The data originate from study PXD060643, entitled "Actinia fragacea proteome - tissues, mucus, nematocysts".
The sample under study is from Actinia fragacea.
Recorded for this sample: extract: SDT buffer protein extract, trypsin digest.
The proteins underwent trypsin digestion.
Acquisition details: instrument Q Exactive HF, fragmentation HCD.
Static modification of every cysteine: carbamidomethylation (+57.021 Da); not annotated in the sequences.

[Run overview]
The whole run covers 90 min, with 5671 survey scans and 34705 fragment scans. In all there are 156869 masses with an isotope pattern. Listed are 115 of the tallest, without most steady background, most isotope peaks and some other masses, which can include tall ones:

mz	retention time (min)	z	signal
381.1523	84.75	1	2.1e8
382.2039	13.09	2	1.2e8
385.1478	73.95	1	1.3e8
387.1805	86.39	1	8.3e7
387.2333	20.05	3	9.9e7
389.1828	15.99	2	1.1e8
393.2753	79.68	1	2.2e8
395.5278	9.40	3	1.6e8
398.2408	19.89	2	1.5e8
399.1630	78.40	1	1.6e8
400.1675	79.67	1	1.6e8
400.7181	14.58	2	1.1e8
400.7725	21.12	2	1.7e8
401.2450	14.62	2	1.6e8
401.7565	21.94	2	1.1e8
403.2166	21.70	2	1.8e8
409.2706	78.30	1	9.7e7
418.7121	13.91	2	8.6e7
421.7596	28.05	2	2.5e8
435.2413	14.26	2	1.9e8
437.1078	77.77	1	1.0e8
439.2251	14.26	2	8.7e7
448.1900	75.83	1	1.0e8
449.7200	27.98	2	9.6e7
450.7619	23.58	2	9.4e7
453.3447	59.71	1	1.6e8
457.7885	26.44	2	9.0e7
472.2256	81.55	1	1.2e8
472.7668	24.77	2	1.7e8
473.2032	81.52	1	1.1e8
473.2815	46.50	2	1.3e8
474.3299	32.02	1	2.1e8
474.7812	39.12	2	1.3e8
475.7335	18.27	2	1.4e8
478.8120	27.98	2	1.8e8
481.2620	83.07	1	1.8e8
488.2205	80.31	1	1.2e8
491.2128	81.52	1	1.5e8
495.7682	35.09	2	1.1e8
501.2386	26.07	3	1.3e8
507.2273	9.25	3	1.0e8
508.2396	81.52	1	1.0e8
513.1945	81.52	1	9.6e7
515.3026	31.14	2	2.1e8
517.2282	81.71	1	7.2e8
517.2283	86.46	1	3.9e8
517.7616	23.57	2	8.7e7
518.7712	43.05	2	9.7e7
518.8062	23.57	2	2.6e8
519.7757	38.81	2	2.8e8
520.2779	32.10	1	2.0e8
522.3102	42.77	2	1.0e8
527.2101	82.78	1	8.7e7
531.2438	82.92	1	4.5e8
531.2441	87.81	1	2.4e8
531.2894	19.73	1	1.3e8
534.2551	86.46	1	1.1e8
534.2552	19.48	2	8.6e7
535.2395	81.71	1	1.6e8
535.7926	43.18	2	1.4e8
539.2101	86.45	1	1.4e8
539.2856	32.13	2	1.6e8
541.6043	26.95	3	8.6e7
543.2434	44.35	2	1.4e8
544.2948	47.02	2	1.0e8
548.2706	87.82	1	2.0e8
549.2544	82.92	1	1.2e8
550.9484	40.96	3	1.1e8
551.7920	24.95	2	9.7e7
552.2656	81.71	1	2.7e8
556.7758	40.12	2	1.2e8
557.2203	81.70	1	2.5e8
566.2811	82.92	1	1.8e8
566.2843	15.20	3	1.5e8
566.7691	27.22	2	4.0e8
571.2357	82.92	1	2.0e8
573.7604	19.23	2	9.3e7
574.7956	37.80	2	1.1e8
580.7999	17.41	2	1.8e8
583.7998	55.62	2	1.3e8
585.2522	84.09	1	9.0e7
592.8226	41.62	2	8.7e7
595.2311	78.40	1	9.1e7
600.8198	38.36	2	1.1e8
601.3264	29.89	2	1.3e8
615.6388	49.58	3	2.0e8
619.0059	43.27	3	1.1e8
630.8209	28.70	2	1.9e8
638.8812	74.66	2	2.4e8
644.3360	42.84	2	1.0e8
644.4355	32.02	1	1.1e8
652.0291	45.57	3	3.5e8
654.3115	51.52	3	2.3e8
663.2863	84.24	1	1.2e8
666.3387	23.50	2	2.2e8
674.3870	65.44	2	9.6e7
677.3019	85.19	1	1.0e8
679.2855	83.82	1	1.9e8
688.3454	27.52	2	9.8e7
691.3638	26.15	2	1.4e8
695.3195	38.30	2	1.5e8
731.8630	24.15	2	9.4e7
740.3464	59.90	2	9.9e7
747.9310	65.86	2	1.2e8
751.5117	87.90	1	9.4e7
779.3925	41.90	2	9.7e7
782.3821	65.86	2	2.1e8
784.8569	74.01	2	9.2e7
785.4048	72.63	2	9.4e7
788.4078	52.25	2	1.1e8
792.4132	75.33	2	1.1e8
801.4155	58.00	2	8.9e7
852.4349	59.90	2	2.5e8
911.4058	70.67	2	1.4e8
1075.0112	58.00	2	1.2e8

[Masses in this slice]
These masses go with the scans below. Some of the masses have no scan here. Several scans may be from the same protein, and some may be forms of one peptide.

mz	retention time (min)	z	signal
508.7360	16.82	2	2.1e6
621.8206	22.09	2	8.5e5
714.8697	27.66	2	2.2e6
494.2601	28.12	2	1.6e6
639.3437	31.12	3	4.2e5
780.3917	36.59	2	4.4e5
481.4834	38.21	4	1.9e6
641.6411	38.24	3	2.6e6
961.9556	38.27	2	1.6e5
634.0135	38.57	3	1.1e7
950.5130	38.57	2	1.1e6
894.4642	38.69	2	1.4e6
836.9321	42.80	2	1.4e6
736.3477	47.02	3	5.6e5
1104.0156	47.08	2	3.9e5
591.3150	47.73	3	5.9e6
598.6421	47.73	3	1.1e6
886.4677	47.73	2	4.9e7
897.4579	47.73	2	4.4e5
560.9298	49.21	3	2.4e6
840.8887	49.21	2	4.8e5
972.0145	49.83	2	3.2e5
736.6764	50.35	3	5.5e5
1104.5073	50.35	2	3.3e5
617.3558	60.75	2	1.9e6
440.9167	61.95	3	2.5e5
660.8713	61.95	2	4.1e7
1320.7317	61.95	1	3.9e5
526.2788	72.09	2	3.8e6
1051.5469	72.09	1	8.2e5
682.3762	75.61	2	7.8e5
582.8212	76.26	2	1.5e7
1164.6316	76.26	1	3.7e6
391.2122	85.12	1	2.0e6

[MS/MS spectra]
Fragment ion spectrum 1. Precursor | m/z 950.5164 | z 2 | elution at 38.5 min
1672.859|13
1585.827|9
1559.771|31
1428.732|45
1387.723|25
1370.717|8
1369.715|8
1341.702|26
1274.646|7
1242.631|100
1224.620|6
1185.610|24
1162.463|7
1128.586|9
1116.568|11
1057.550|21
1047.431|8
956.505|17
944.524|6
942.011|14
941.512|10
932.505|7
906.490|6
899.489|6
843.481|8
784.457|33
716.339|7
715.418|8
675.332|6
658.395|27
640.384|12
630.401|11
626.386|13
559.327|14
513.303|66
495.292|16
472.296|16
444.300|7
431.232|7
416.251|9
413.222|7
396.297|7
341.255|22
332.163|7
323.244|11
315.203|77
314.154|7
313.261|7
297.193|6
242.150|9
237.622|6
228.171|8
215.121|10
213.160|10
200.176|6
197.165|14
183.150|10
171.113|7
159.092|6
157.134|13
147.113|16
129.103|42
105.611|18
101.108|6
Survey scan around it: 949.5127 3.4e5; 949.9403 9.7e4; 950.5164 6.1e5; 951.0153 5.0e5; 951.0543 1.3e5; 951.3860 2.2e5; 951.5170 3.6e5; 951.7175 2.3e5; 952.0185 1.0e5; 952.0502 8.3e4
Putative peptide: KVIMSVGGATGDGTLPTPAK
P(correct): 0.99
Next best: nothing close
Annotated peaks: 1242.631 = y14, 315.203 = y3, 513.303 = y5, 1428.732 = y16, 129.103 = y1-H2O, 784.457 = y8, 1559.771 = y17, 658.395 = b6, 1341.702 = y15, 1387.723 = b15, 1185.610 = y13, 341.255 = b3, 1057.550 = y11, 956.505 = y10, 495.292 = y5-H2O, 147.113 = y1, 472.296 = b4, 942.011 = precursor-H2O++ 13C, 559.327 = b5, 626.386 = y6, 1672.859 = y18, 640.384 = b6-H2O, 323.244 = b3-H2O, 630.401 = a6, 1116.568 = b12, 213.160 = internal-VI, 941.512 = precursor-H2O++, 1585.827 = b17, 416.251 = y4, 1128.586 = y12, 715.418 = b7, 228.171 = b2, 1370.717 = b15-H2O 13C, 843.481 = b9, 1369.715 = b15-H2O, 332.163 = internal-IMS, 444.300 = a4, 1274.646 = b14, 314.154 = internal-IMS-H2O, 313.261 = a3, 431.232 = internal-VIMS, 297.193 = y3-H2O, 101.108 = a1, 899.489 = y9, 944.524 = b10, 1224.620 = y14-H2O, 200.176 = a2

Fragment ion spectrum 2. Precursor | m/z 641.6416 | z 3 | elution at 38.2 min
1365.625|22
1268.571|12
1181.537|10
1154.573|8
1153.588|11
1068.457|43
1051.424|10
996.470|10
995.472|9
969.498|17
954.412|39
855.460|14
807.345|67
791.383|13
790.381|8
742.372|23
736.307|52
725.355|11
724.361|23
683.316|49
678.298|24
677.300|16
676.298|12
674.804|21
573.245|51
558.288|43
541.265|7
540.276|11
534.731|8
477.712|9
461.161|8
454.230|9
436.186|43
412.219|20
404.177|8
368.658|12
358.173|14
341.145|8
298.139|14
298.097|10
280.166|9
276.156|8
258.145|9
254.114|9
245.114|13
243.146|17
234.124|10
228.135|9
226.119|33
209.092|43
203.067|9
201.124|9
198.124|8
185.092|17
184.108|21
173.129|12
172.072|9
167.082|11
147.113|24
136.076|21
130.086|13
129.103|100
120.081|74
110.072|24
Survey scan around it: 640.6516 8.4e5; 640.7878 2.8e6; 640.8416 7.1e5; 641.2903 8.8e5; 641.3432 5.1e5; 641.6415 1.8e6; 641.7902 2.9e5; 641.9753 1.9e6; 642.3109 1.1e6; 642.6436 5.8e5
Putative peptide: NKDSLPSLNFAYHCEK
P(correct): 0.99
Next best: nothing close
Annotated peaks: 129.103 = y1-H2O, 120.081 = immonium F, 807.345 = y6, 736.307 = y5, 573.245 = y4, 683.316 = y11++, 1068.457 = y8, 558.288 = b5, 436.186 = y3, 954.412 = y7, 226.119 = b2-NH3, 147.113 = y1, 110.072 = immonium H, 742.372 = b7, 724.361 = b7-H2O, 1365.625 = y11, 136.076 = immonium Y, 674.804 = y11-NH3++, 412.219 = internal-PSLN, 185.092 = internal-PS, 243.146 = b2, 969.498 = b9, 855.460 = b8, 358.173 = b3, 130.086 = y1-NH3, 368.658 = y5++, 173.129 = internal-SL-CO, 1268.571 = y10, 540.276 = b5-H2O, 167.082 = internal-PS-H2O, 1181.537 = y9, 298.097 = internal-HC, 1051.424 = y8-NH3, 258.145 = y2-H2O, 201.124 = internal-SL, 228.135 = internal-LN, 203.067 = internal-DS, 477.712 = y7++, 341.145 = b3-NH3, 461.161 = internal-YHC, 404.177 = y6++, 534.731 = y8++, 276.156 = y2, 541.265 = b5-NH3

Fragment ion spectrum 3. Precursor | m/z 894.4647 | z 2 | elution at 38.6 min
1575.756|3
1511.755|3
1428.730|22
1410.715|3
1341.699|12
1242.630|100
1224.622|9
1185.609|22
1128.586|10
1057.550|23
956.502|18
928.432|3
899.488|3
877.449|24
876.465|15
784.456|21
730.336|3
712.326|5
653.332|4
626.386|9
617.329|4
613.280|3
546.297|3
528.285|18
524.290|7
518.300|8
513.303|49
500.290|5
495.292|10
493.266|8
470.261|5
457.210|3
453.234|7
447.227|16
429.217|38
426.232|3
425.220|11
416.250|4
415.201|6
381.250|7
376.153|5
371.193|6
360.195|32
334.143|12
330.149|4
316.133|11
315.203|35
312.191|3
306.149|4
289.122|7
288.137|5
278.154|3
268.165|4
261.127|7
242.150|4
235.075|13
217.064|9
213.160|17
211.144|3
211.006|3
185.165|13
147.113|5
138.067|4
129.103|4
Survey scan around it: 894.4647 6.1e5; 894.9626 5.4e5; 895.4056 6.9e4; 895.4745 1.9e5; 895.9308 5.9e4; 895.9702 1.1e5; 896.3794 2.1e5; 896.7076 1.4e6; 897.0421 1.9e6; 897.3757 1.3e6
Compared with scan 1, the neutral mass is about 112.10 Da lighter. Recurring here: scan 1's y9, y10, y11, y12, y13, y14, y15 and y16. Moved by the same mass: scan 1's b4 to 360.195 (b3 here), b5 to 447.227 (b4 here), b6 to 546.297 (b5 here).
Putative peptide: VIM[Oxidation]SVGGATGDGTLPTPAK
P(correct): 0.99
Next best: nothing close
Annotated peaks: 1242.630 = y14, 513.303 = y5, 429.217 = b4-H2O, 315.203 = y3, 360.195 = b3, 1057.550 = y11, 1428.730 = y16, 1185.609 = y13, 784.456 = y8, 956.502 = y10, 528.285 = b5-H2O, 213.160 = b2, 447.227 = b4, 235.075 = internal-M[Oxidation]S, 185.165 = a2, 1341.699 = y15, 334.143 = internal-M[Oxidation]SV, 316.133 = internal-M[Oxidation]SV-H2O, 1128.586 = y12, 495.292 = y5-H2O, 217.064 = internal-M[Oxidation]S-H2O, 626.386 = y6, 1224.622 = y14-H2O, 518.300 = a5, 261.127 = internal-IM[Oxidation], 147.113 = y1, 416.250 = y4, 129.103 = y1-H2O, 312.191 = internal-TLP, 899.488 = y9, 1410.715 = y16-H2O, 546.297 = b5, 1575.756 = y17, 211.144 = internal-LP

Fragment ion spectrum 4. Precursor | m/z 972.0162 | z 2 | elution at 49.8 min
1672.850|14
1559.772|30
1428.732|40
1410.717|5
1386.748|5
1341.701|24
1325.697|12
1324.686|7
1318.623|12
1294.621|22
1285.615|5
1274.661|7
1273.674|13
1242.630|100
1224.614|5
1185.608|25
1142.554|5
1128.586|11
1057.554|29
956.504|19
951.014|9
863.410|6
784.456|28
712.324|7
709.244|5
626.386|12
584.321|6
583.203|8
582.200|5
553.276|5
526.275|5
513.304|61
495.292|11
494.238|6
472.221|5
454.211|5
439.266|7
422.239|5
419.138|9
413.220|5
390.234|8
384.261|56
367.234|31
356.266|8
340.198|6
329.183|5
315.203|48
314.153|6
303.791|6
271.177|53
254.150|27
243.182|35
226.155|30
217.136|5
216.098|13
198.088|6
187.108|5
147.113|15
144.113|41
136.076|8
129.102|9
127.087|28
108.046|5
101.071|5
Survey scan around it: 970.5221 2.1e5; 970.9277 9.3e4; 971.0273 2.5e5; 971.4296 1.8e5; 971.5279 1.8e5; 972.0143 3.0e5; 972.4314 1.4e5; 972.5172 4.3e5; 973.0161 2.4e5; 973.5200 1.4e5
Compared with scan 1, this peptide measures about 43.00 Da heavier. Recurring here: that scan's y11, y12, y13, y14, y15, y16, y17 and y18. Moved by the same mass: that scan's b2 to 271.177, b3 to 384.261.
Putative peptide: [Carbamyl]-KVIMSVGGATGDGTLPTPAK
P(correct): 0.75
Next best: K[Carbamyl]VIMSVGGATGDGTLPTPAK (confidence 0.15)
Annotated peaks for the leading candidate: 1242.630 = y14, 513.304 = y5, 384.261 = b3, 271.177 = b2, 315.203 = y3, 144.113 = a1, 1428.732 = y16, 243.182 = a2, 367.234 = b3-NH3, 1559.772 = y17, 1057.554 = y11, 784.456 = y8, 254.150 = b2-NH3, 1185.608 = y13, 1341.701 = y15, 956.504 = y10, 147.113 = y1, 1672.850 = y18, 626.386 = y6, 495.292 = y5-H2O, 1128.586 = y12, 129.102 = y1-H2O, 356.266 = a3, 1324.686 = y15-NH3, 584.321 = b5-H2O, 1224.614 = y14-H2O, 1410.717 = y16-H2O, 187.108 = internal-SV, 1142.554 = b12-NH3

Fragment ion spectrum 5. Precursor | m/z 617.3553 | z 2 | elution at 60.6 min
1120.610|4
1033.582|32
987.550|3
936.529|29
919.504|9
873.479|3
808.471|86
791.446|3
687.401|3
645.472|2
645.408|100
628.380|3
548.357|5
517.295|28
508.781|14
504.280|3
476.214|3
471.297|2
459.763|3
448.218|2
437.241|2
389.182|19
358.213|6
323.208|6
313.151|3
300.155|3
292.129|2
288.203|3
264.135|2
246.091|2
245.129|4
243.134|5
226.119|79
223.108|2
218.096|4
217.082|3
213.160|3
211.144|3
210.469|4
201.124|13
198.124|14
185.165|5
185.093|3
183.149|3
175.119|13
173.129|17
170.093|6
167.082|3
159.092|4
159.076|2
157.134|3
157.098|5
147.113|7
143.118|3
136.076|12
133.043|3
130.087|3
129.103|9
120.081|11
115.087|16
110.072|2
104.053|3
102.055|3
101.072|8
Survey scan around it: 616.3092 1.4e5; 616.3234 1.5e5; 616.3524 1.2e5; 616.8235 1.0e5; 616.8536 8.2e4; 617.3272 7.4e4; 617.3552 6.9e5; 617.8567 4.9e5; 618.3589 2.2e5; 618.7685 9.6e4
Putative peptide: ISPQYPFLLR
P(correct): 0.99
Next best: nothing close
Annotated peaks: 645.408 = y5, 808.471 = y6, 226.119 = internal-PQ, 1033.582 = y8, 936.529 = y7, 517.295 = y8++, 389.182 = internal-PQY, 173.129 = a2, 508.781 = y8-NH3++, 198.124 = internal-PQ-CO, 201.124 = b2, 175.119 = y1, 136.076 = immonium Y, 120.081 = immonium F, 919.504 = y7-NH3, 101.072 = immonium Q, 358.213 = internal-PFL, 323.208 = y5++, 548.357 = y4, 157.098 = internal-SP-CO, 245.129 = internal-PF, 1120.610 = y9, 288.203 = y2, 185.093 = internal-SP, 628.380 = y5-NH3, 167.082 = internal-SP-H2O, 476.214 = internal-SPQY, 791.446 = y6-NH3, 313.151 = internal-SPQ, 264.135 = internal-QY-CO, 292.129 = internal-QY, 471.297 = internal-PFLL

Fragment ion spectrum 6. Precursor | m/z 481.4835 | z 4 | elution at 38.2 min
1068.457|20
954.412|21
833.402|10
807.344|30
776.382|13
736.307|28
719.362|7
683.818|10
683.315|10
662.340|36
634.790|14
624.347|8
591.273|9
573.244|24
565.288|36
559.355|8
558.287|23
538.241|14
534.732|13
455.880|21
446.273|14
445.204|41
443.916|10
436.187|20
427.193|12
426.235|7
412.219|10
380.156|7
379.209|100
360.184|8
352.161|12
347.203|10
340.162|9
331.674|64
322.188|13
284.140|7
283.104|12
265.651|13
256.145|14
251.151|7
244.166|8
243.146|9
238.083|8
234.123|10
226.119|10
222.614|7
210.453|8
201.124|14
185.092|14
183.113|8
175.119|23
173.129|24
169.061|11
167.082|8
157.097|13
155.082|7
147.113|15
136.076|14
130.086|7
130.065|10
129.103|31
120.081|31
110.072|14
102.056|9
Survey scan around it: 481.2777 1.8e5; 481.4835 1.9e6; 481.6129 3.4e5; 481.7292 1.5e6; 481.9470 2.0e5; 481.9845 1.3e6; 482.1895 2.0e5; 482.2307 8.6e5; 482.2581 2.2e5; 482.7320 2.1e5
The same neutral mass as scan 2, at another charge and at about the same time. Shared peaks include that scan's y3, y4, y5, y6, y7, y8, y8++ and y11++.
Putative peptide: NKDSLPSLNFAYHCEK
P(correct): 0.99
Next best: nothing close
Annotated peaks: 445.204 = b4, 120.081 = immonium F, 129.103 = y1-H2O, 807.344 = y6, 736.307 = y5, 573.244 = y4, 558.287 = b5, 954.412 = y7, 455.880 = y11+++, 1068.457 = y8, 436.187 = y3, 147.113 = y1, 110.072 = immonium H, 136.076 = immonium Y, 634.790 = y10++, 534.732 = y8++, 427.193 = b4-H2O, 683.818 = y11++ 13C, 412.219 = internal-PSLN, 226.119 = b2-NH3, 683.315 = y11++, 340.162 = b3-H2O, 243.146 = b2, 591.273 = y9++, 102.056 = immonium E, 130.086 = y1-NH3

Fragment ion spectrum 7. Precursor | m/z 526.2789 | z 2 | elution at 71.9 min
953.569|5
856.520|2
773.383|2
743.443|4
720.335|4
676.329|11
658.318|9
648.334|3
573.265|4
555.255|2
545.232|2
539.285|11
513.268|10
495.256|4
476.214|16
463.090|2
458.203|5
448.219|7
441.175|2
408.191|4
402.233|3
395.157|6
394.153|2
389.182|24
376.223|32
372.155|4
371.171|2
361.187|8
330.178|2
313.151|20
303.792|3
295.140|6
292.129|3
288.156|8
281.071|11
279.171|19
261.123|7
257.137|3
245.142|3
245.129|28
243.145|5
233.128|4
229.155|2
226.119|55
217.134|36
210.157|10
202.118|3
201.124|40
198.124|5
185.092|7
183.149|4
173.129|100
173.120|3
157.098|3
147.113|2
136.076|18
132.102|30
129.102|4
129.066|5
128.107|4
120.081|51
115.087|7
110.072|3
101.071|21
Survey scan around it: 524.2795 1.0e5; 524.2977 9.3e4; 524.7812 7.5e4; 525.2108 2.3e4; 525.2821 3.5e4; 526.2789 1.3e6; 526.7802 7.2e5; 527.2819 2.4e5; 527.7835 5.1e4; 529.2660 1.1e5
Putative peptide: SISPQYPFL
P(correct): 0.99
Next best: nothing close
Annotated peaks: 173.129 = a2, 226.119 = internal-PQ, 120.081 = immonium F, 201.124 = b2, 217.134 = internal-PF-CO, 376.223 = y3, 132.102 = y1, 245.129 = internal-PF, 389.182 = internal-PQY, 101.071 = immonium Q, 313.151 = internal-SPQ, 279.171 = y2, 136.076 = immonium Y, 476.214 = internal-SPQY, 676.329 = b6, 539.285 = y4, 513.268 = b5, 658.318 = b6-H2O, 288.156 = b3, 261.123 = internal-YP, 185.092 = internal-SP, 295.140 = internal-SPQ-H2O, 198.124 = internal-PQ-CO, 495.256 = b5-H2O, 233.128 = internal-YP-CO, 408.191 = internal-YPF, 292.129 = internal-QY, 157.098 = internal-SP-CO, 648.334 = a6, 773.383 = b7

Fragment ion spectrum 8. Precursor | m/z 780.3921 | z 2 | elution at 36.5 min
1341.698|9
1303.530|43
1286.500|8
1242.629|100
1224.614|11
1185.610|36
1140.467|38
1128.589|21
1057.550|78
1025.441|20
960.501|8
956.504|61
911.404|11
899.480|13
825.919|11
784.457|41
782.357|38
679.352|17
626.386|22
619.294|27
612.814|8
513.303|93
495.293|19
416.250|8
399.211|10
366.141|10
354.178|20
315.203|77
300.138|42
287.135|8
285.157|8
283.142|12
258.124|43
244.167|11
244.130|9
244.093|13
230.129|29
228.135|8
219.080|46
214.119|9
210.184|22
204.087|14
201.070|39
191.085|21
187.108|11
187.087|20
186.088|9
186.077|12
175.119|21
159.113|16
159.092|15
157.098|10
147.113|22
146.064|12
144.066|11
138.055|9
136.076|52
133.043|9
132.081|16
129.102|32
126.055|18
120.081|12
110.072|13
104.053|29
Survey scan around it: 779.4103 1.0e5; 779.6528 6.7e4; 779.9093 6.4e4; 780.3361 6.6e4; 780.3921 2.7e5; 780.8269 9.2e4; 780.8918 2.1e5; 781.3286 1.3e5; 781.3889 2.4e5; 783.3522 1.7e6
Compared with scan 1, this peptide measures about 340.25 Da lighter. The peaks in common include scan 1's y8, y9, y10, y11, y12, y13, y14 and y15. Moved by the same mass: that scan's b5 to 219.080 (b2 here).
Putative peptide: MSVGGATGDGTLPTPAK
P(correct): 0.99
Next best: nothing close
Annotated peaks: 1242.629 = y14, 513.303 = y5, 1057.550 = y11, 315.203 = y3, 956.504 = y10, 219.080 = b2, 300.138 = b3-H2O, 784.457 = y8, 201.070 = b2-H2O, 1185.610 = y13, 129.102 = y1-H2O, 104.053 = immonium M, 147.113 = y1, 626.386 = y6, 1128.589 = y12, 191.085 = a2, 495.293 = y5-H2O, 159.113 = internal-SV-CO, 899.480 = y9, 187.108 = internal-SV, 1224.614 = y14-H2O, 157.098 = internal-VG, 244.130 = internal-SVG, 214.119 = internal-VGG, 186.088 = internal-GGA, 1341.698 = y15, 287.135 = internal-GGAT, 612.814 = y14-H2O++, 416.250 = y4, 285.157 = internal-VGGA

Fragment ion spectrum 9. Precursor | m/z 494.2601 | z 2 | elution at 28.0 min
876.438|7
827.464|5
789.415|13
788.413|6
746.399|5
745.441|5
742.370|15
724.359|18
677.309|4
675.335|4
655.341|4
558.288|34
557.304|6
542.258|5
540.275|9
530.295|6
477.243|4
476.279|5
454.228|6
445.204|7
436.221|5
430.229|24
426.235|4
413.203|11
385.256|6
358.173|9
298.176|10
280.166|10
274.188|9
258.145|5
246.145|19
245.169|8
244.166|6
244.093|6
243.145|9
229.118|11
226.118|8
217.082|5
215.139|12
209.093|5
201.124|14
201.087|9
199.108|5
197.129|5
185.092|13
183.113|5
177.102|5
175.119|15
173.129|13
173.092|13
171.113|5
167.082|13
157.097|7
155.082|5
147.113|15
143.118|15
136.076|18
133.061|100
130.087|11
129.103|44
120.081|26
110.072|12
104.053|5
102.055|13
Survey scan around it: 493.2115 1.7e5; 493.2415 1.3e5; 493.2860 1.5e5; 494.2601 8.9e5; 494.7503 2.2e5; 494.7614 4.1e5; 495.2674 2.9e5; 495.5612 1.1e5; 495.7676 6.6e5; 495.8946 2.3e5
Against scan 2, this peptide measures about 935.40 Da lighter. Recurring here: that scan's b2, b3, b5 and b7. Shifted by that mass: that scan's y8 to 133.061 (y1 here), y9 to 246.145 (y2 here), y11 to 430.229 (y4 here).
Putative peptide: NKDSLPSLN
P(correct): 0.99
Next best: nothing close
Annotated peaks: 133.061 = y1, 558.288 = b5, 430.229 = y4, 246.145 = y2, 724.359 = b7-H2O, 742.370 = b7, 413.203 = y4-NH3, 229.118 = y2-NH3, 298.176 = internal-SLP, 280.166 = internal-SLP-H2O, 358.173 = b3, 243.145 = b2, 540.275 = b5-H2O, 226.118 = b2-NH3, 445.204 = b4, 530.295 = a5, 655.341 = b6

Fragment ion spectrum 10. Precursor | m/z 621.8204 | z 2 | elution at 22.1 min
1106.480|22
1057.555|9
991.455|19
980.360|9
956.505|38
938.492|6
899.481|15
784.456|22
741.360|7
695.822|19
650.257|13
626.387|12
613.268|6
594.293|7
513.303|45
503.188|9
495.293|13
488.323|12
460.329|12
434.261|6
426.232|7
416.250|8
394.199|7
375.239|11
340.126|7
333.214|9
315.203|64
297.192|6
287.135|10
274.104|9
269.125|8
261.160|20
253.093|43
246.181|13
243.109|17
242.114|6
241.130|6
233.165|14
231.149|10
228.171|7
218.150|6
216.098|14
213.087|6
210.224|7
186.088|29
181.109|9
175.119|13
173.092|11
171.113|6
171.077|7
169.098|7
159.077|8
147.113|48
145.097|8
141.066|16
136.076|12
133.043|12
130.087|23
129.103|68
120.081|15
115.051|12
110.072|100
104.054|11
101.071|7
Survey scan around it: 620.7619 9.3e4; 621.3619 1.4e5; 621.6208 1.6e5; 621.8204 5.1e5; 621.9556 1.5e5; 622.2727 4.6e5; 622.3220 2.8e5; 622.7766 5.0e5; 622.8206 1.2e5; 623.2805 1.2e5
Against scan 8, the neutral mass is about 317.14 Da lighter. Shared peaks include scan 8's y3, y4, y5, y6, y8, y9, y10 and y11.
Putative peptide: GGATGDGTLPTPAK
P(correct): 0.99
Next best: nothing close
Annotated peaks: 129.103 = y1-H2O, 315.203 = y3, 147.113 = y1, 513.303 = y5, 956.505 = y10, 186.088 = b3, 130.087 = y1-NH3, 784.456 = y8, 899.481 = y9, 495.293 = y5-H2O, 626.387 = y6, 115.051 = b2, 287.135 = b4, 1057.555 = y11, 274.104 = internal-TGD, 416.250 = y4, 269.125 = b4-H2O, 938.492 = y10-H2O, 218.150 = y2, 297.192 = y3-H2O

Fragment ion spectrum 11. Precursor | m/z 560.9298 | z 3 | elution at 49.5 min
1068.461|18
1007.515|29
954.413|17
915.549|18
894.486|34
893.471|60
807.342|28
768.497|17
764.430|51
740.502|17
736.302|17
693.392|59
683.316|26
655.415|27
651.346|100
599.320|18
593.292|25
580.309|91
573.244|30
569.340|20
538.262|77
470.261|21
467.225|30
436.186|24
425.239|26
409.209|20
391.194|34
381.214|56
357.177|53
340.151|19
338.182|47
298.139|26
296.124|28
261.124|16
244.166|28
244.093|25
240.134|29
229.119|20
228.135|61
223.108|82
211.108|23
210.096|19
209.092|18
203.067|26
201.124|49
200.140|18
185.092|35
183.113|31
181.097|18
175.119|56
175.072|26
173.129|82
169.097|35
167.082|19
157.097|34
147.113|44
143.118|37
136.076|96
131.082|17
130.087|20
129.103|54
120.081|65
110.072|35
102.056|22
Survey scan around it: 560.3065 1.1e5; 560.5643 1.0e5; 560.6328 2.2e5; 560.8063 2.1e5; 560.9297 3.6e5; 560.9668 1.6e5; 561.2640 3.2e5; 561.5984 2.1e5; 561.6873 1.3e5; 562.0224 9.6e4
Compared with scan 2, the neutral mass is about 242.14 Da lighter. Recurring here: scan 2's y1, y3, y4, y5, y6, y7, y8 and y11++.
Putative peptide: DSLPSLNFAYHCEK
P(correct): 0.99
Next best: nothing close
Annotated peaks: 136.076 = immonium Y, 120.081 = immonium F, 129.103 = y1-H2O, 147.113 = y1, 110.072 = immonium H, 573.244 = y4, 807.342 = y6, 298.139 = b3-H2O, 683.316 = y11++, 175.072 = a2, 203.067 = b2, 436.186 = y3, 102.056 = immonium E, 130.087 = y1-NH3, 1068.461 = y8, 736.302 = y5, 954.413 = y7

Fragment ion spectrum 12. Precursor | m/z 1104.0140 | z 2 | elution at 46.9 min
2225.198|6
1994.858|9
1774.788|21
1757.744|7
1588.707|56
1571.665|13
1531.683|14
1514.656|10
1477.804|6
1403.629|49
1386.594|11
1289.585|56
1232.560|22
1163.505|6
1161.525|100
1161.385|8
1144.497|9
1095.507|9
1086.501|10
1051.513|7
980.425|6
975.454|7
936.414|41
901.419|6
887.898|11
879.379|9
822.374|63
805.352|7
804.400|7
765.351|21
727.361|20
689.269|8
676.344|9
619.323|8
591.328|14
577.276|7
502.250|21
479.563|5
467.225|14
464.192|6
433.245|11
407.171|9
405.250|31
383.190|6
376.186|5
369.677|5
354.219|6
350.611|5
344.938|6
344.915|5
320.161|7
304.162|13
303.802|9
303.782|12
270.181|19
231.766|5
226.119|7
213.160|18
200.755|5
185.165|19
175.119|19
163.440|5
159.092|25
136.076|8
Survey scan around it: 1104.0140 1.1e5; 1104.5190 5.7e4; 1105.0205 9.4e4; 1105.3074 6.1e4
Putative peptide: LVGYWGQNGAGPANGPSNYER
P(correct): 0.90
Next best: nothing close
Annotated peaks: 1161.525 = y11, 822.374 = y7, 1588.707 = y16, 1289.585 = y13, 1403.629 = y14, 936.414 = y8, 405.250 = a4, 159.092 = immonium W, 1232.560 = y12, 765.351 = y6, 1774.788 = y17, 270.181 = b3, 175.119 = y1, 185.165 = a2, 213.160 = b2, 591.328 = a5, 467.225 = y3, 1531.683 = y15, 304.162 = y2, 1571.665 = y16-NH3, 887.898 = y17++, 433.245 = b4, 1386.594 = y14-NH3, 1514.656 = y15-NH3, 1086.501 = b11-NH3, 407.171 = internal-GYW, 676.344 = b6, 879.379 = y17-NH3++, 1095.507 = precursor-NH3++, 1144.497 = y11-NH3, 1994.858 = y19, 136.076 = immonium Y, 619.323 = b5, 804.400 = b7, 805.352 = y7-NH3, 1757.744 = y17-NH3, 320.161 = internal-VGY, 226.119 = internal-AGP, 464.192 = internal-GYWG, 901.419 = b8-NH3

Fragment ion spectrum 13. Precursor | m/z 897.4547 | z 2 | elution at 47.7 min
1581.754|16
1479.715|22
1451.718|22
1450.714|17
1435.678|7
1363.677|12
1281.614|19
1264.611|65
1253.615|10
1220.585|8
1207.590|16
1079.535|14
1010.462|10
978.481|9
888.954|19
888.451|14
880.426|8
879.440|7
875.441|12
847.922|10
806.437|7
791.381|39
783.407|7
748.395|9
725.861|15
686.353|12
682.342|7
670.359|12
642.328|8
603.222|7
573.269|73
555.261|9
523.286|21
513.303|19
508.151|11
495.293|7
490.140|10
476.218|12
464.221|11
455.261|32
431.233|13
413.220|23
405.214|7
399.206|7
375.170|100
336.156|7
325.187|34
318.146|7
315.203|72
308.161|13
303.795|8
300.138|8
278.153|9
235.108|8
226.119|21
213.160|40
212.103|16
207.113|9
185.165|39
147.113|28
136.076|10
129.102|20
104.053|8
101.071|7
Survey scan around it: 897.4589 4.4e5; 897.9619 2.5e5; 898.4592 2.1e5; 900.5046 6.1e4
Compared with scan 3, this peptide measures about 5.98 Da heavier. Recurring here: that scan's b2, y1, y3 and y5. Moved by the same mass: that scan's y17 to 1581.754.
Putative peptide: VIMSVGGATGDGTLPTPAK + a sodium ion in place of a proton (+21.982 Da) (site open)
P(correct): 0.90
Next best: nothing close
Annotated peaks: 375.170 = internal-MSVG, 315.203 = y3, 1264.611 = y14, 213.160 = b2, 185.165 = a2, 791.381 = y17++, 147.113 = y1, 413.220 = b4-H2O, 1451.718 = a16, 1479.715 = b16, 129.102 = y1-H2O, 513.303 = y5, 888.954 = precursor-NH3++, 1281.614 = b14, 1450.714 = y16, 1581.754 = y17, 1207.590 = y13, 725.861 = y16++, 888.451 = precursor-H2O++, 1079.535 = y11, 431.233 = b4, 1363.677 = y15, 1010.462 = b11, 1253.615 = a14, 847.922 = y18++, 978.481 = y10, 300.138 = internal-MSV-H2O, 104.053 = immonium M, 318.146 = internal-MSV, 682.342 = y15++, 495.293 = y5-H2O

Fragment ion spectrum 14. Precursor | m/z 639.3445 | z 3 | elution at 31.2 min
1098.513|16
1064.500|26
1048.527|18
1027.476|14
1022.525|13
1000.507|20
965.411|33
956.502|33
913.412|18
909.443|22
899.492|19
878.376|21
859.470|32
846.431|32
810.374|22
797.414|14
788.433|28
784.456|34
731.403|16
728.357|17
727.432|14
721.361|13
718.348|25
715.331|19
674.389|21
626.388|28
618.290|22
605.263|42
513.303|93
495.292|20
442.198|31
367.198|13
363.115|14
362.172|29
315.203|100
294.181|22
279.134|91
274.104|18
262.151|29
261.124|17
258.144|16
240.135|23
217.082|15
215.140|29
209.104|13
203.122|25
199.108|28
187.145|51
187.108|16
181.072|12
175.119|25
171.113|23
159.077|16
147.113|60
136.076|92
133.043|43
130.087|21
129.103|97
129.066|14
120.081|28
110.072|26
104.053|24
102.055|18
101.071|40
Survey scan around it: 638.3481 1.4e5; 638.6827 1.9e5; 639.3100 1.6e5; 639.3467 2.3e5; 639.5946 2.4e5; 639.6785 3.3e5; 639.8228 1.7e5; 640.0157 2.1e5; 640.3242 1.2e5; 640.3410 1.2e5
Against scan 1, the neutral mass is about 15.99 Da heavier. Shared peaks include that scan's y1, y3, y5, y6, y8 and y10. Moved by the same mass: that scan's b6 to 674.389, b9 to 859.470.
Putative peptide: KVIM[Oxidation]SVGGATGDGTLPTPAK
P(correct): 0.99
Next best: nothing close
Annotated peaks: 315.203 = y3, 129.103 = y1-H2O, 513.303 = y5, 147.113 = y1, 784.456 = y8, 956.502 = y10, 859.470 = b9, 626.388 = y6, 788.433 = b8, 104.053 = immonium M, 674.389 = b6, 130.087 = y1-NH3, 1000.507 = b11-NH3, 495.292 = y5-H2O, 274.104 = internal-TGD, 727.432 = y7, 367.198 = internal-PTPA

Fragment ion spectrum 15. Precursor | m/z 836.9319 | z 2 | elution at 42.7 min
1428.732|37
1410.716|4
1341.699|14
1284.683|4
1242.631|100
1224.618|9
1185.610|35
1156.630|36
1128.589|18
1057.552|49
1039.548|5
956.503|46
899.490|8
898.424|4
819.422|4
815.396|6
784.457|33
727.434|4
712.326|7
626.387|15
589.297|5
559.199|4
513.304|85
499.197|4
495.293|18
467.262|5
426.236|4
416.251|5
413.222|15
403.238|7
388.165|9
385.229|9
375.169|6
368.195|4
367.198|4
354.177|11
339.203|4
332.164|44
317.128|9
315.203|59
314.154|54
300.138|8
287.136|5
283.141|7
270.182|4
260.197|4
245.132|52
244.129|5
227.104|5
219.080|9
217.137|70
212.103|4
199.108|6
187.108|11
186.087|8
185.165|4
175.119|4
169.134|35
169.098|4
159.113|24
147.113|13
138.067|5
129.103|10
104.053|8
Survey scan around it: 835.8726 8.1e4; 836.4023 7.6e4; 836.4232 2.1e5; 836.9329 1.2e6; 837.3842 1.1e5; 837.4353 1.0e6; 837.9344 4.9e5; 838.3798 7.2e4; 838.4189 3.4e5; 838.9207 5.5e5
Against scan 8, this peptide measures about 113.08 Da heavier. Recurring here: scan 8's y8, y9, y10, y11, y12, y13, y14 and y15. Shifted by that mass: scan 8's b2 to 332.164 (b3 here).
Putative peptide: IMSVGGATGDGTLPTPAK
P(correct): 0.99
Next best: nothing close
Annotated peaks: 1242.631 = y14, 513.304 = y5, 217.137 = a2, 315.203 = y3, 314.154 = b3-H2O, 245.132 = b2, 1057.552 = y11, 956.503 = y10, 332.164 = b3, 1428.732 = y16, 1185.610 = y13, 784.457 = y8, 159.113 = internal-SV-CO, 1128.589 = y12, 495.293 = y5-H2O, 413.222 = b4-H2O, 626.387 = y6, 1341.699 = y15, 147.113 = y1, 187.108 = internal-SV, 129.103 = y1-H2O, 1224.618 = y14-H2O, 219.080 = internal-MS, 186.087 = internal-GGA, 899.490 = y9, 104.053 = immonium M, 375.169 = internal-MSVG, 199.108 = internal-PT, 244.129 = internal-SVG, 416.251 = y4, 1039.548 = y11-H2O, 287.136 = internal-GGAT, 727.434 = y7, 169.098 = internal-PA, 1410.716 = y16-H2O, 367.198 = internal-PTPA

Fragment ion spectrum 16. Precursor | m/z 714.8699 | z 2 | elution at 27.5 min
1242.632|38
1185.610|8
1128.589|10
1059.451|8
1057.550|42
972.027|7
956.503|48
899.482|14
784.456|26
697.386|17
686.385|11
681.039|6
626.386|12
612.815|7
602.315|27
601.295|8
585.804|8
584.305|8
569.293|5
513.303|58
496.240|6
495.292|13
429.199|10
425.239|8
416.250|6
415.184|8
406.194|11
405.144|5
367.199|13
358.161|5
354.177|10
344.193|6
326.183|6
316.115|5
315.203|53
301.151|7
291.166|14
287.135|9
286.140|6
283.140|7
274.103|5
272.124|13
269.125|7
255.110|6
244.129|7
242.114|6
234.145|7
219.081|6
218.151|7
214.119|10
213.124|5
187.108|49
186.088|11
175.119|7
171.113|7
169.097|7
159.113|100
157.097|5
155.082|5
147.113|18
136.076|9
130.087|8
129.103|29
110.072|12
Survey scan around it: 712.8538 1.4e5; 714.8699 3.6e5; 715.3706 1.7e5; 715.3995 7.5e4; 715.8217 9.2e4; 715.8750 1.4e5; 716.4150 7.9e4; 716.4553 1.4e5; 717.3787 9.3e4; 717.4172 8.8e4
Against scan 8, the neutral mass is about 131.04 Da lighter. The peaks in common include that scan's y6, y8, y9, y10, y11, y12, y13 and y14.
Putative peptide: SVGGATGDGTLPTPAK
P(correct): 0.99
Next best: nothing close
Annotated peaks: 159.113 = a2, 513.303 = y5, 315.203 = y3, 187.108 = b2, 956.503 = y10, 1057.550 = y11, 1242.632 = y14, 129.103 = y1-H2O, 784.456 = y8, 147.113 = y1, 899.482 = y9, 367.199 = internal-PTPA, 495.292 = y5-H2O, 626.386 = y6, 186.088 = internal-GGA, 354.177 = b5-H2O, 214.119 = internal-VGG, 1128.589 = y12, 287.135 = internal-GGAT, 1185.610 = y13, 584.305 = y13-H2O++, 130.087 = y1-NH3, 283.140 = b4-H2O, 301.151 = b4, 169.097 = b2-H2O, 218.151 = y2, 612.815 = y14-H2O++, 244.129 = b3, 416.250 = y4, 157.097 = internal-VG, 274.103 = internal-TGD

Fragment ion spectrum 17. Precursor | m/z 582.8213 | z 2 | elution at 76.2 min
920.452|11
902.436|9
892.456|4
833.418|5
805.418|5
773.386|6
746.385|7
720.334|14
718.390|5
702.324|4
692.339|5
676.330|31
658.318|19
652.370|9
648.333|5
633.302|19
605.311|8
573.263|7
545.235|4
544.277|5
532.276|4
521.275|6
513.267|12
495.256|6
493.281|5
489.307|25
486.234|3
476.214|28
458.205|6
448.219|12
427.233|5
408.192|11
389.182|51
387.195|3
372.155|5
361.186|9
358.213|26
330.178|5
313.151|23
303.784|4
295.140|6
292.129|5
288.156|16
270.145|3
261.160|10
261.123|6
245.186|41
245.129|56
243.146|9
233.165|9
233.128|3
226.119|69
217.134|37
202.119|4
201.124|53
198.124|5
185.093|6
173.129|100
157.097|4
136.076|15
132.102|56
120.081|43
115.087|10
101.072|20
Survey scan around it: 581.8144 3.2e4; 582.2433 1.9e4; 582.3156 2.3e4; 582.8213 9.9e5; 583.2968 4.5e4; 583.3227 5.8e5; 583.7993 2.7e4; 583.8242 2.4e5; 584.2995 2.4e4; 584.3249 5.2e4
Compared with scan 7, this peptide measures about 113.08 Da heavier. The peaks in common include scan 7's b2, b3, b5, b6, b7 and y1. Moved by the same mass: that scan's y3 to 489.307 (y4 here), y4 to 652.370 (y5 here).
Putative peptide: SISPQYPFLL
P(correct): 0.99
Next best: nothing close
Annotated peaks: 173.129 = a2, 226.119 = internal-PQ, 132.102 = y1, 245.129 = internal-PF, 201.124 = b2, 389.182 = internal-PQY, 120.081 = immonium F, 245.186 = y2, 217.134 = internal-PF-CO, 676.330 = b6, 476.214 = internal-SPQY, 358.213 = internal-PFL, 489.307 = y4, 313.151 = internal-SPQ, 101.072 = immonium Q, 633.302 = internal-PQYPF, 658.318 = b6-H2O, 288.156 = b3, 136.076 = immonium Y, 513.267 = b5, 920.452 = b8, 408.192 = internal-YPF, 261.160 = internal-FL, 652.370 = y5, 902.436 = b8-H2O, 233.165 = internal-FL-CO, 746.385 = internal-PQYPFL, 521.275 = internal-YPFL, 185.093 = internal-SP, 773.386 = b7, 495.256 = b5-H2O, 261.123 = internal-YP, 295.140 = internal-SPQ-H2O, 292.129 = internal-QY, 648.333 = a6, 198.124 = internal-PQ-CO, 157.097 = internal-SP-CO, 892.456 = a8, 233.128 = internal-YP-CO, 486.234 = internal-PQYP, 270.145 = b3-H2O

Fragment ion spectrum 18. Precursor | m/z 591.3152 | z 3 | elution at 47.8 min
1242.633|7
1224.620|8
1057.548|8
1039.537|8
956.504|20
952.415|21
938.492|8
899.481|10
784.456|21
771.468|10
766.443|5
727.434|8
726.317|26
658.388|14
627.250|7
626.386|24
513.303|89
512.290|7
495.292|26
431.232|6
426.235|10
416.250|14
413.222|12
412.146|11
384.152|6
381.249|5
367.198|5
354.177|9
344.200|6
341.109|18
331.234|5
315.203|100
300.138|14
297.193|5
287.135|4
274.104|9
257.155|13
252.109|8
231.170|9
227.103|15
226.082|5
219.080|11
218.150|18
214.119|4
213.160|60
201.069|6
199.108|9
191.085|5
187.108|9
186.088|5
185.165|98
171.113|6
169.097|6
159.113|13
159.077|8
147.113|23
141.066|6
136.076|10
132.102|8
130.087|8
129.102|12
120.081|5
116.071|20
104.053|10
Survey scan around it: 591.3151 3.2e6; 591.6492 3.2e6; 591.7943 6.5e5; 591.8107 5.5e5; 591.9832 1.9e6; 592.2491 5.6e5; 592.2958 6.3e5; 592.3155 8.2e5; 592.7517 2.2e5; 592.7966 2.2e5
Relative to scan 3, the neutral mass is about 15.99 Da lighter. The peaks in common include that scan's y4, y5, y6, y8, y9, y10, y11 and y14. Shifted by that mass: that scan's b3 to 344.200, b4 to 431.232.
Putative peptide: VIMSVGGATGDGTLPTPAK
P(correct): 0.99
Next best: nothing close
Annotated peaks: 315.203 = y3, 185.165 = a2, 513.303 = y5, 213.160 = b2, 495.292 = y5-H2O, 626.386 = y6, 147.113 = y1, 784.456 = y8, 956.504 = y10, 218.150 = y2, 416.250 = y4, 159.113 = internal-SV-CO, 257.155 = y5++, 413.222 = b4-H2O, 129.102 = y1-H2O, 219.080 = internal-MS, 899.481 = y9, 104.053 = immonium M, 199.108 = internal-PT, 187.108 = internal-SV, 274.104 = internal-TGD, 1057.548 = y11, 1039.537 = y11-H2O, 1224.620 = y14-H2O, 938.492 = y10-H2O, 130.087 = y1-NH3, 159.077 = internal-TG, 727.434 = y7, 512.290 = b5-H2O, 1242.633 = y14, 201.069 = internal-MS-H2O, 344.200 = b3, 171.113 = internal-PT-CO, 431.232 = b4, 141.066 = internal-TG-H2O, 169.097 = internal-PA, 297.193 = y3-H2O, 367.198 = internal-PTPA, 766.443 = y8-H2O, 191.085 = internal-MS-CO, 186.088 = internal-GGA, 287.135 = internal-GGAT, 214.119 = internal-VGG

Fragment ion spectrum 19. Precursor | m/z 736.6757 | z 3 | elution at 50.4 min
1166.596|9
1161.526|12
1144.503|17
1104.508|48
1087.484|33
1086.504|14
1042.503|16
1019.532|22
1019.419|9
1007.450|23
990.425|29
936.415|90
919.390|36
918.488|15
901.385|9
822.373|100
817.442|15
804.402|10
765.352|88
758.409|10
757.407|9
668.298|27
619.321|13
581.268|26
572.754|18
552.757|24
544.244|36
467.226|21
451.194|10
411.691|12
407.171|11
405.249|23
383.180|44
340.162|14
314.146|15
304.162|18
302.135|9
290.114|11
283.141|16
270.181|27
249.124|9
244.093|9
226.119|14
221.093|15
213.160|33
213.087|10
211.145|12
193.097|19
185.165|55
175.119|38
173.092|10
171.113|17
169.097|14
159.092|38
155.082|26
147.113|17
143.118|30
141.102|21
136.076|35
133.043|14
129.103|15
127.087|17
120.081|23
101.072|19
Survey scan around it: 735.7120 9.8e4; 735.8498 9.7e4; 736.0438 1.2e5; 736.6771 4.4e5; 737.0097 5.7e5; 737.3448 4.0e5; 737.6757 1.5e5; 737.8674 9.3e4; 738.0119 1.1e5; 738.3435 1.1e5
Compared with scan 12, the neutral mass is about 0.99 Da heavier. Shared peaks include scan 12's b7, y1, y2, y3, y6, y7, y8 and y11.
Putative peptide: LVGYWGQN[Deamidated]GAGPANGPSNYER
P(correct): 0.95
Next best: nothing close
Annotated peaks: 822.373 = y7, 936.415 = y8, 765.352 = y6, 185.165 = a2, 1104.508 = b11, 383.180 = y6++, 175.119 = y1, 159.092 = immonium W, 544.244 = y10-NH3++, 919.390 = y8-NH3, 136.076 = immonium Y, 1087.484 = b11-NH3, 213.160 = b2, 990.425 = y9-NH3, 270.181 = b3, 668.298 = y5, 581.268 = y4, 155.082 = internal-GP, 552.757 = y10++, 1007.450 = y9, 467.226 = y3, 141.102 = internal-PA-CO, 101.072 = immonium Q, 193.097 = internal-GY-CO, 572.754 = y11-NH3++, 304.162 = y2, 127.087 = internal-GP-CO, 1144.503 = y11-NH3, 283.141 = internal-PAN, 221.093 = internal-GY, 1086.504 = b11-H2O, 226.119 = internal-AGP, 340.162 = internal-GPAN, 169.097 = internal-PA, 619.321 = b5, 411.691 = y7++, 1161.526 = y11, 407.171 = internal-GYW, 804.402 = b7, 244.093 = internal-QN[Deamidated]

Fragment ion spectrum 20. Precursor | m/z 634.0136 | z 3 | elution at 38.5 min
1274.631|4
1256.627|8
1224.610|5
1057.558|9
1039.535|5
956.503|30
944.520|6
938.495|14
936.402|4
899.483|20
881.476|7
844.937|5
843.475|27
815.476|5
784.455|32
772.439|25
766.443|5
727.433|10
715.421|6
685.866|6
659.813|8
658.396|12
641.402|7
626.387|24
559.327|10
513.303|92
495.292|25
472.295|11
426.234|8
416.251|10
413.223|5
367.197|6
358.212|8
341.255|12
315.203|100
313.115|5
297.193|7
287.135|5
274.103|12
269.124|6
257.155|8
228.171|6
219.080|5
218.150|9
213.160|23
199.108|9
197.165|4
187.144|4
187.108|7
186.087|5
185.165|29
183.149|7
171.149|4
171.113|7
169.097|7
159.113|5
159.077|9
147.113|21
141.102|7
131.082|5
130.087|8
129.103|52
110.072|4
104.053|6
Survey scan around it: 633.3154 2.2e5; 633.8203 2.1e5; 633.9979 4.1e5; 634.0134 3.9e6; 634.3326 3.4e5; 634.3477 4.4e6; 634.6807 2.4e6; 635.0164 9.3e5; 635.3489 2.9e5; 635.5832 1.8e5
The same neutral mass as scan 1, in a different charge state and at about the same time. The peaks in common include scan 1's y3, y4, y5, y6, y8, y9, y10 and y11.
Putative peptide: KVIMSVGGATGDGTLPTPAK
P(correct): 0.99
Next best: nothing close
Annotated peaks: 315.203 = y3, 513.303 = y5, 129.103 = y1-H2O, 784.455 = y8, 956.503 = y10, 185.165 = internal-VI-CO, 843.475 = b9, 772.439 = b8, 495.292 = y5-H2O, 626.387 = y6, 213.160 = internal-VI, 147.113 = y1, 899.483 = y9, 938.495 = y10-H2O, 341.255 = b3, 274.103 = internal-TGD, 658.396 = b6, 472.295 = b4, 727.433 = y7, 416.251 = y4, 559.327 = b5, 159.077 = internal-TG, 1057.558 = y11, 199.108 = internal-PT, 218.150 = y2, 1256.627 = b14-H2O, 358.212 = b7++, 130.087 = y1-NH3, 257.155 = y5++, 297.193 = y3-H2O, 171.113 = internal-PT-CO, 187.108 = internal-SV, 169.097 = internal-PA, 141.102 = internal-PA-CO, 881.476 = y9-H2O, 104.053 = immonium M, 367.197 = internal-PTPA, 228.171 = b2, 715.421 = b7, 944.520 = b10, 159.113 = internal-SV-CO, 1039.535 = y11-H2O, 131.082 = internal-TG-CO, 287.135 = internal-GGAT, 766.443 = y8-H2O, 815.476 = a9, 219.080 = internal-MS, 186.087 = internal-GGA, 1274.631 = b14

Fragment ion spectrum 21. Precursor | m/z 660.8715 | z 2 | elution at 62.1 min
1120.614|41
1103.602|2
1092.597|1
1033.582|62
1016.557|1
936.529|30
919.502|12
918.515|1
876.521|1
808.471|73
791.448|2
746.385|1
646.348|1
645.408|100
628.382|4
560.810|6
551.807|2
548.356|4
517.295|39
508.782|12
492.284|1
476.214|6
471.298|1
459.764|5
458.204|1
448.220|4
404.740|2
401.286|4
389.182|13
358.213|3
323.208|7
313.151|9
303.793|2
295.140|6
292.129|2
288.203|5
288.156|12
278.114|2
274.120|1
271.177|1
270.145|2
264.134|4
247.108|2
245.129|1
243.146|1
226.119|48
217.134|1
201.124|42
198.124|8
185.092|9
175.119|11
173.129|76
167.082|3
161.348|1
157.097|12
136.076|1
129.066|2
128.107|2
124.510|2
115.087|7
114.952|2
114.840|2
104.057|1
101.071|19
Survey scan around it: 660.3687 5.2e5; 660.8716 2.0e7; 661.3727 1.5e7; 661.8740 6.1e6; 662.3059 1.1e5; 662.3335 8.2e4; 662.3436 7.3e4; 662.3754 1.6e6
Against scan 5, the neutral mass is about 87.03 Da heavier. Shared peaks include scan 5's y4, y5, y5++, y6, y7, y8, y8++ and y9. Moved by the same mass: scan 5's b2 to 288.156 (b3 here).
Putative peptide: SISPQYPFLLR
P(correct): 0.99
Next best: nothing close
Annotated peaks: 645.408 = y5, 173.129 = a2, 808.471 = y6, 1033.582 = y8, 226.119 = internal-PQ, 201.124 = b2, 1120.614 = y9, 517.295 = y8++, 936.529 = y7, 101.071 = immonium Q, 389.182 = internal-PQY, 157.097 = internal-SP-CO, 288.156 = b3, 919.502 = y7-NH3, 508.782 = y8-NH3++, 175.119 = y1, 313.151 = internal-SPQ, 185.092 = internal-SP, 198.124 = internal-PQ-CO, 323.208 = y5++, 295.140 = internal-SPQ-H2O, 476.214 = internal-SPQY, 560.810 = y9++, 288.203 = y2, 548.356 = y4, 264.134 = internal-QY-CO, 628.382 = y5-NH3, 401.286 = y3, 358.213 = internal-PFL, 167.082 = internal-SP-H2O, 551.807 = y9-H2O++, 270.145 = b3-H2O, 292.129 = internal-QY, 791.448 = y6-NH3, 404.740 = y6++, 1016.557 = y8-NH3, 746.385 = internal-PQYPFL, 471.298 = internal-PFLL, 245.129 = internal-PF, 136.076 = immonium Y, 271.177 = y2-NH3, 217.134 = internal-PF-CO

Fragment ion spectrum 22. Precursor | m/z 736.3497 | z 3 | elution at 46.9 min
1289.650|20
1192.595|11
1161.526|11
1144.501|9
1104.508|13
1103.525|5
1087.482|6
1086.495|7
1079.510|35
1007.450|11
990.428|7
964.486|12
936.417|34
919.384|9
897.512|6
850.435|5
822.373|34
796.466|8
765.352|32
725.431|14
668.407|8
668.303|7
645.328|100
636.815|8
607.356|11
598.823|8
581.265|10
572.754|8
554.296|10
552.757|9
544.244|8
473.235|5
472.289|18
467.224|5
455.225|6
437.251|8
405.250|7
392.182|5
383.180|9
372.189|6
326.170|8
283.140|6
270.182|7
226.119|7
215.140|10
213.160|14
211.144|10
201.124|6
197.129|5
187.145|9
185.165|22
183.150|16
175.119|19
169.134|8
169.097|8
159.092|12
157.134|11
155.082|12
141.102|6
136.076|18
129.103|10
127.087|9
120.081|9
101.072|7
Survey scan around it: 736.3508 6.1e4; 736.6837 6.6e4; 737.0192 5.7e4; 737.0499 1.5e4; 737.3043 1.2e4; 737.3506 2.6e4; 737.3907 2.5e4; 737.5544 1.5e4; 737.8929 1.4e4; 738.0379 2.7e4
Same neutral mass as scan 12, in a different charge state and at about the same time. The peaks in common include scan 12's b2, b3, y1, y3, y6, y7, y8 and y11.
Putative peptide: LVGYWGQNGAGPANGPSNYER
P(correct): 0.99
Next best: nothing close
Annotated peaks: 936.417 = y8, 822.373 = y7, 765.352 = y6, 185.165 = a2, 175.119 = y1, 136.076 = immonium Y, 213.160 = b2, 1104.508 = y10, 155.082 = internal-GP, 159.092 = immonium W, 1161.526 = y11, 1007.450 = y9, 581.265 = y4, 383.180 = y6++, 552.757 = y10++, 1144.501 = y11-NH3, 127.087 = internal-GP-CO, 919.384 = y8-NH3, 169.097 = internal-PA, 544.244 = y10-NH3++, 572.754 = y11-NH3++, 668.303 = y5, 1086.495 = b11-NH3, 101.072 = immonium Q, 990.428 = y9-NH3, 270.182 = b3, 226.119 = internal-AGP, 141.102 = internal-PA-CO, 1087.482 = y10-NH3, 283.140 = internal-PAN, 467.224 = y3, 1103.525 = b11

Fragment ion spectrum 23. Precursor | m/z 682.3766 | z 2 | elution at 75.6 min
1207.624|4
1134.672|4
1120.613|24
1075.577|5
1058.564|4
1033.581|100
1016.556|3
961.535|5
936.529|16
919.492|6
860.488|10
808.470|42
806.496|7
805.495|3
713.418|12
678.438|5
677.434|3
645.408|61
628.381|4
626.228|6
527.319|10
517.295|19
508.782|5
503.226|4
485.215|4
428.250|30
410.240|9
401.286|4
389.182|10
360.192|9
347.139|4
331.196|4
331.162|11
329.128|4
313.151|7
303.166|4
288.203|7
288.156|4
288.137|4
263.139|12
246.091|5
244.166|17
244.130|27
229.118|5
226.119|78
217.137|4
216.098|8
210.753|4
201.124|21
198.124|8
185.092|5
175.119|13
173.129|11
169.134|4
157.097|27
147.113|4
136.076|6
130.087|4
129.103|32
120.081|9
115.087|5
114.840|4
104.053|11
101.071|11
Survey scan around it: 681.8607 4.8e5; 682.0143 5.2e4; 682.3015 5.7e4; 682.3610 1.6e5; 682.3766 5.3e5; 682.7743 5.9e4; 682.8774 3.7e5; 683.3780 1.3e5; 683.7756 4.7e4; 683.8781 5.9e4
Relative to scan 21, the neutral mass is about 43.01 Da heavier. Recurring here: that scan's y2, y3, y5, y6, y7, y8, y8++ and y9. Shifted by that mass: scan 21's b2 to 244.130, b3 to 331.162.
Putative peptide: [Carbamyl]-SISPQYPFLLR
P(correct): 0.85
Next best: nothing close
Annotated peaks: 1033.581 = y8, 226.119 = b2-H2O, 645.408 = y5, 808.470 = y6, 157.097 = internal-SP-CO, 244.130 = b2, 1120.613 = y9, 201.124 = internal-IS, 517.295 = y8++, 936.529 = y7, 175.119 = y1, 173.129 = internal-IS-CO, 101.071 = immonium Q, 331.162 = b3, 389.182 = internal-PQY, 120.081 = immonium F, 288.203 = y2, 313.151 = b3-H2O, 136.076 = immonium Y, 185.092 = internal-SP, 508.782 = y8-NH3++, 303.166 = a3, 628.381 = y5-NH3, 401.286 = y3, 1016.556 = y8-NH3

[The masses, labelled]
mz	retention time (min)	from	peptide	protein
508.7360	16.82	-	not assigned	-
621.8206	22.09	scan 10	GGATGDGTLPTPAK	chitinase (A0A6P8J0J2)
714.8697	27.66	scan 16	SVGGATGDGTLPTPAK	chitinase (A0A6P8J0J2)
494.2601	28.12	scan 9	NKDSLPSLN	chitinase (A0A6P8J0J2)
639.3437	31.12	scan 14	KVIM[Oxidation]SVGGATGDGTLPTPAK	chitinase (A0A6P8J0J2)
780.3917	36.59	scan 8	MSVGGATGDGTLPTPAK	chitinase (A0A6P8J0J2)
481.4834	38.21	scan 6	NKDSLPSLNFAYHCEK	chitinase (A0A6P8J0J2)
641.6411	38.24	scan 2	NKDSLPSLNFAYHCEK	chitinase (A0A6P8J0J2)
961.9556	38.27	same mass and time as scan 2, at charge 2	NKDSLPSLNFAYHCEK	chitinase (A0A6P8J0J2)
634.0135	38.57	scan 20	KVIMSVGGATGDGTLPTPAK	chitinase (A0A6P8J0J2)
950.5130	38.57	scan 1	KVIMSVGGATGDGTLPTPAK	chitinase (A0A6P8J0J2)
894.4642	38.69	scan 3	VIM[Oxidation]SVGGATGDGTLPTPAK	chitinase (A0A6P8J0J2)
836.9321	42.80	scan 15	IMSVGGATGDGTLPTPAK	chitinase (A0A6P8J0J2)
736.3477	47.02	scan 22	LVGYWGQNGAGPANGPSNYER	chitinase (A0A6P8J0J2)
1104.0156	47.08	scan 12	LVGYWGQNGAGPANGPSNYER	chitinase (A0A6P8J0J2)
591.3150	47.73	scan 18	VIMSVGGATGDGTLPTPAK	chitinase (A0A6P8J0J2)
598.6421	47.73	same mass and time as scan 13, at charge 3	VIMSVGGATGDGTLPTPAK and a sodium ion in place of a proton (+21.982 Da), position not fixed by the fragments	chitinase (A0A6P8J0J2)
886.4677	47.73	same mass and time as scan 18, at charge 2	VIMSVGGATGDGTLPTPAK	chitinase (A0A6P8J0J2)
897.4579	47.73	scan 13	VIMSVGGATGDGTLPTPAK, carrying a sodium ion in place of a proton (+21.982 Da) at an undetermined site	chitinase (A0A6P8J0J2)
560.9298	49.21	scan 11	DSLPSLNFAYHCEK	chitinase (A0A6P8J0J2)
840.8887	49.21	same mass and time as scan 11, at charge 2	DSLPSLNFAYHCEK	chitinase (A0A6P8J0J2)
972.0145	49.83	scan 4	[Carbamyl]-KVIMSVGGATGDGTLPTPAK (site uncertain)	chitinase (A0A6P8J0J2)
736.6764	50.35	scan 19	LVGYWGQN[Deamidated]GAGPANGPSNYER	chitinase (A0A6P8J0J2)
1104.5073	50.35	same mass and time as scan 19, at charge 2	LVGYWGQN[Deamidated]GAGPANGPSNYER	chitinase (A0A6P8J0J2)
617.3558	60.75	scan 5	ISPQYPFLLR	chitinase (A0A6P8J0J2)
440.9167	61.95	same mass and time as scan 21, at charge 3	SISPQYPFLLR	chitinase (A0A6P8J0J2)
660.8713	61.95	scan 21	SISPQYPFLLR	chitinase (A0A6P8J0J2)
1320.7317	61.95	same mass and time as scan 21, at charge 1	SISPQYPFLLR	chitinase (A0A6P8J0J2)
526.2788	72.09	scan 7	SISPQYPFL	chitinase (A0A6P8J0J2)
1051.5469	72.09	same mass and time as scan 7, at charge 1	SISPQYPFL	chitinase (A0A6P8J0J2)
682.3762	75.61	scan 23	[Carbamyl]-SISPQYPFLLR	chitinase (A0A6P8J0J2)
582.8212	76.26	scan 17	SISPQYPFLL	chitinase (A0A6P8J0J2)
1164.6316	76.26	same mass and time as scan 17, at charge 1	SISPQYPFLL	chitinase (A0A6P8J0J2)
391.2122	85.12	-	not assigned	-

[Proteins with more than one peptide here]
- Scans 1, 2, 3, 4, 5, 6, 7, 8, 9, 10, 11, 12, 13, 14, 15, 16, 17, 18, 19, 20, 21, 22 and 23: 14 peptides of chitinase (LOC116307000, A0A6P8J0J2, Actinia tenebrosa). These scans cover residues 29-49, 76-102 and 119-138 of its 430 residues.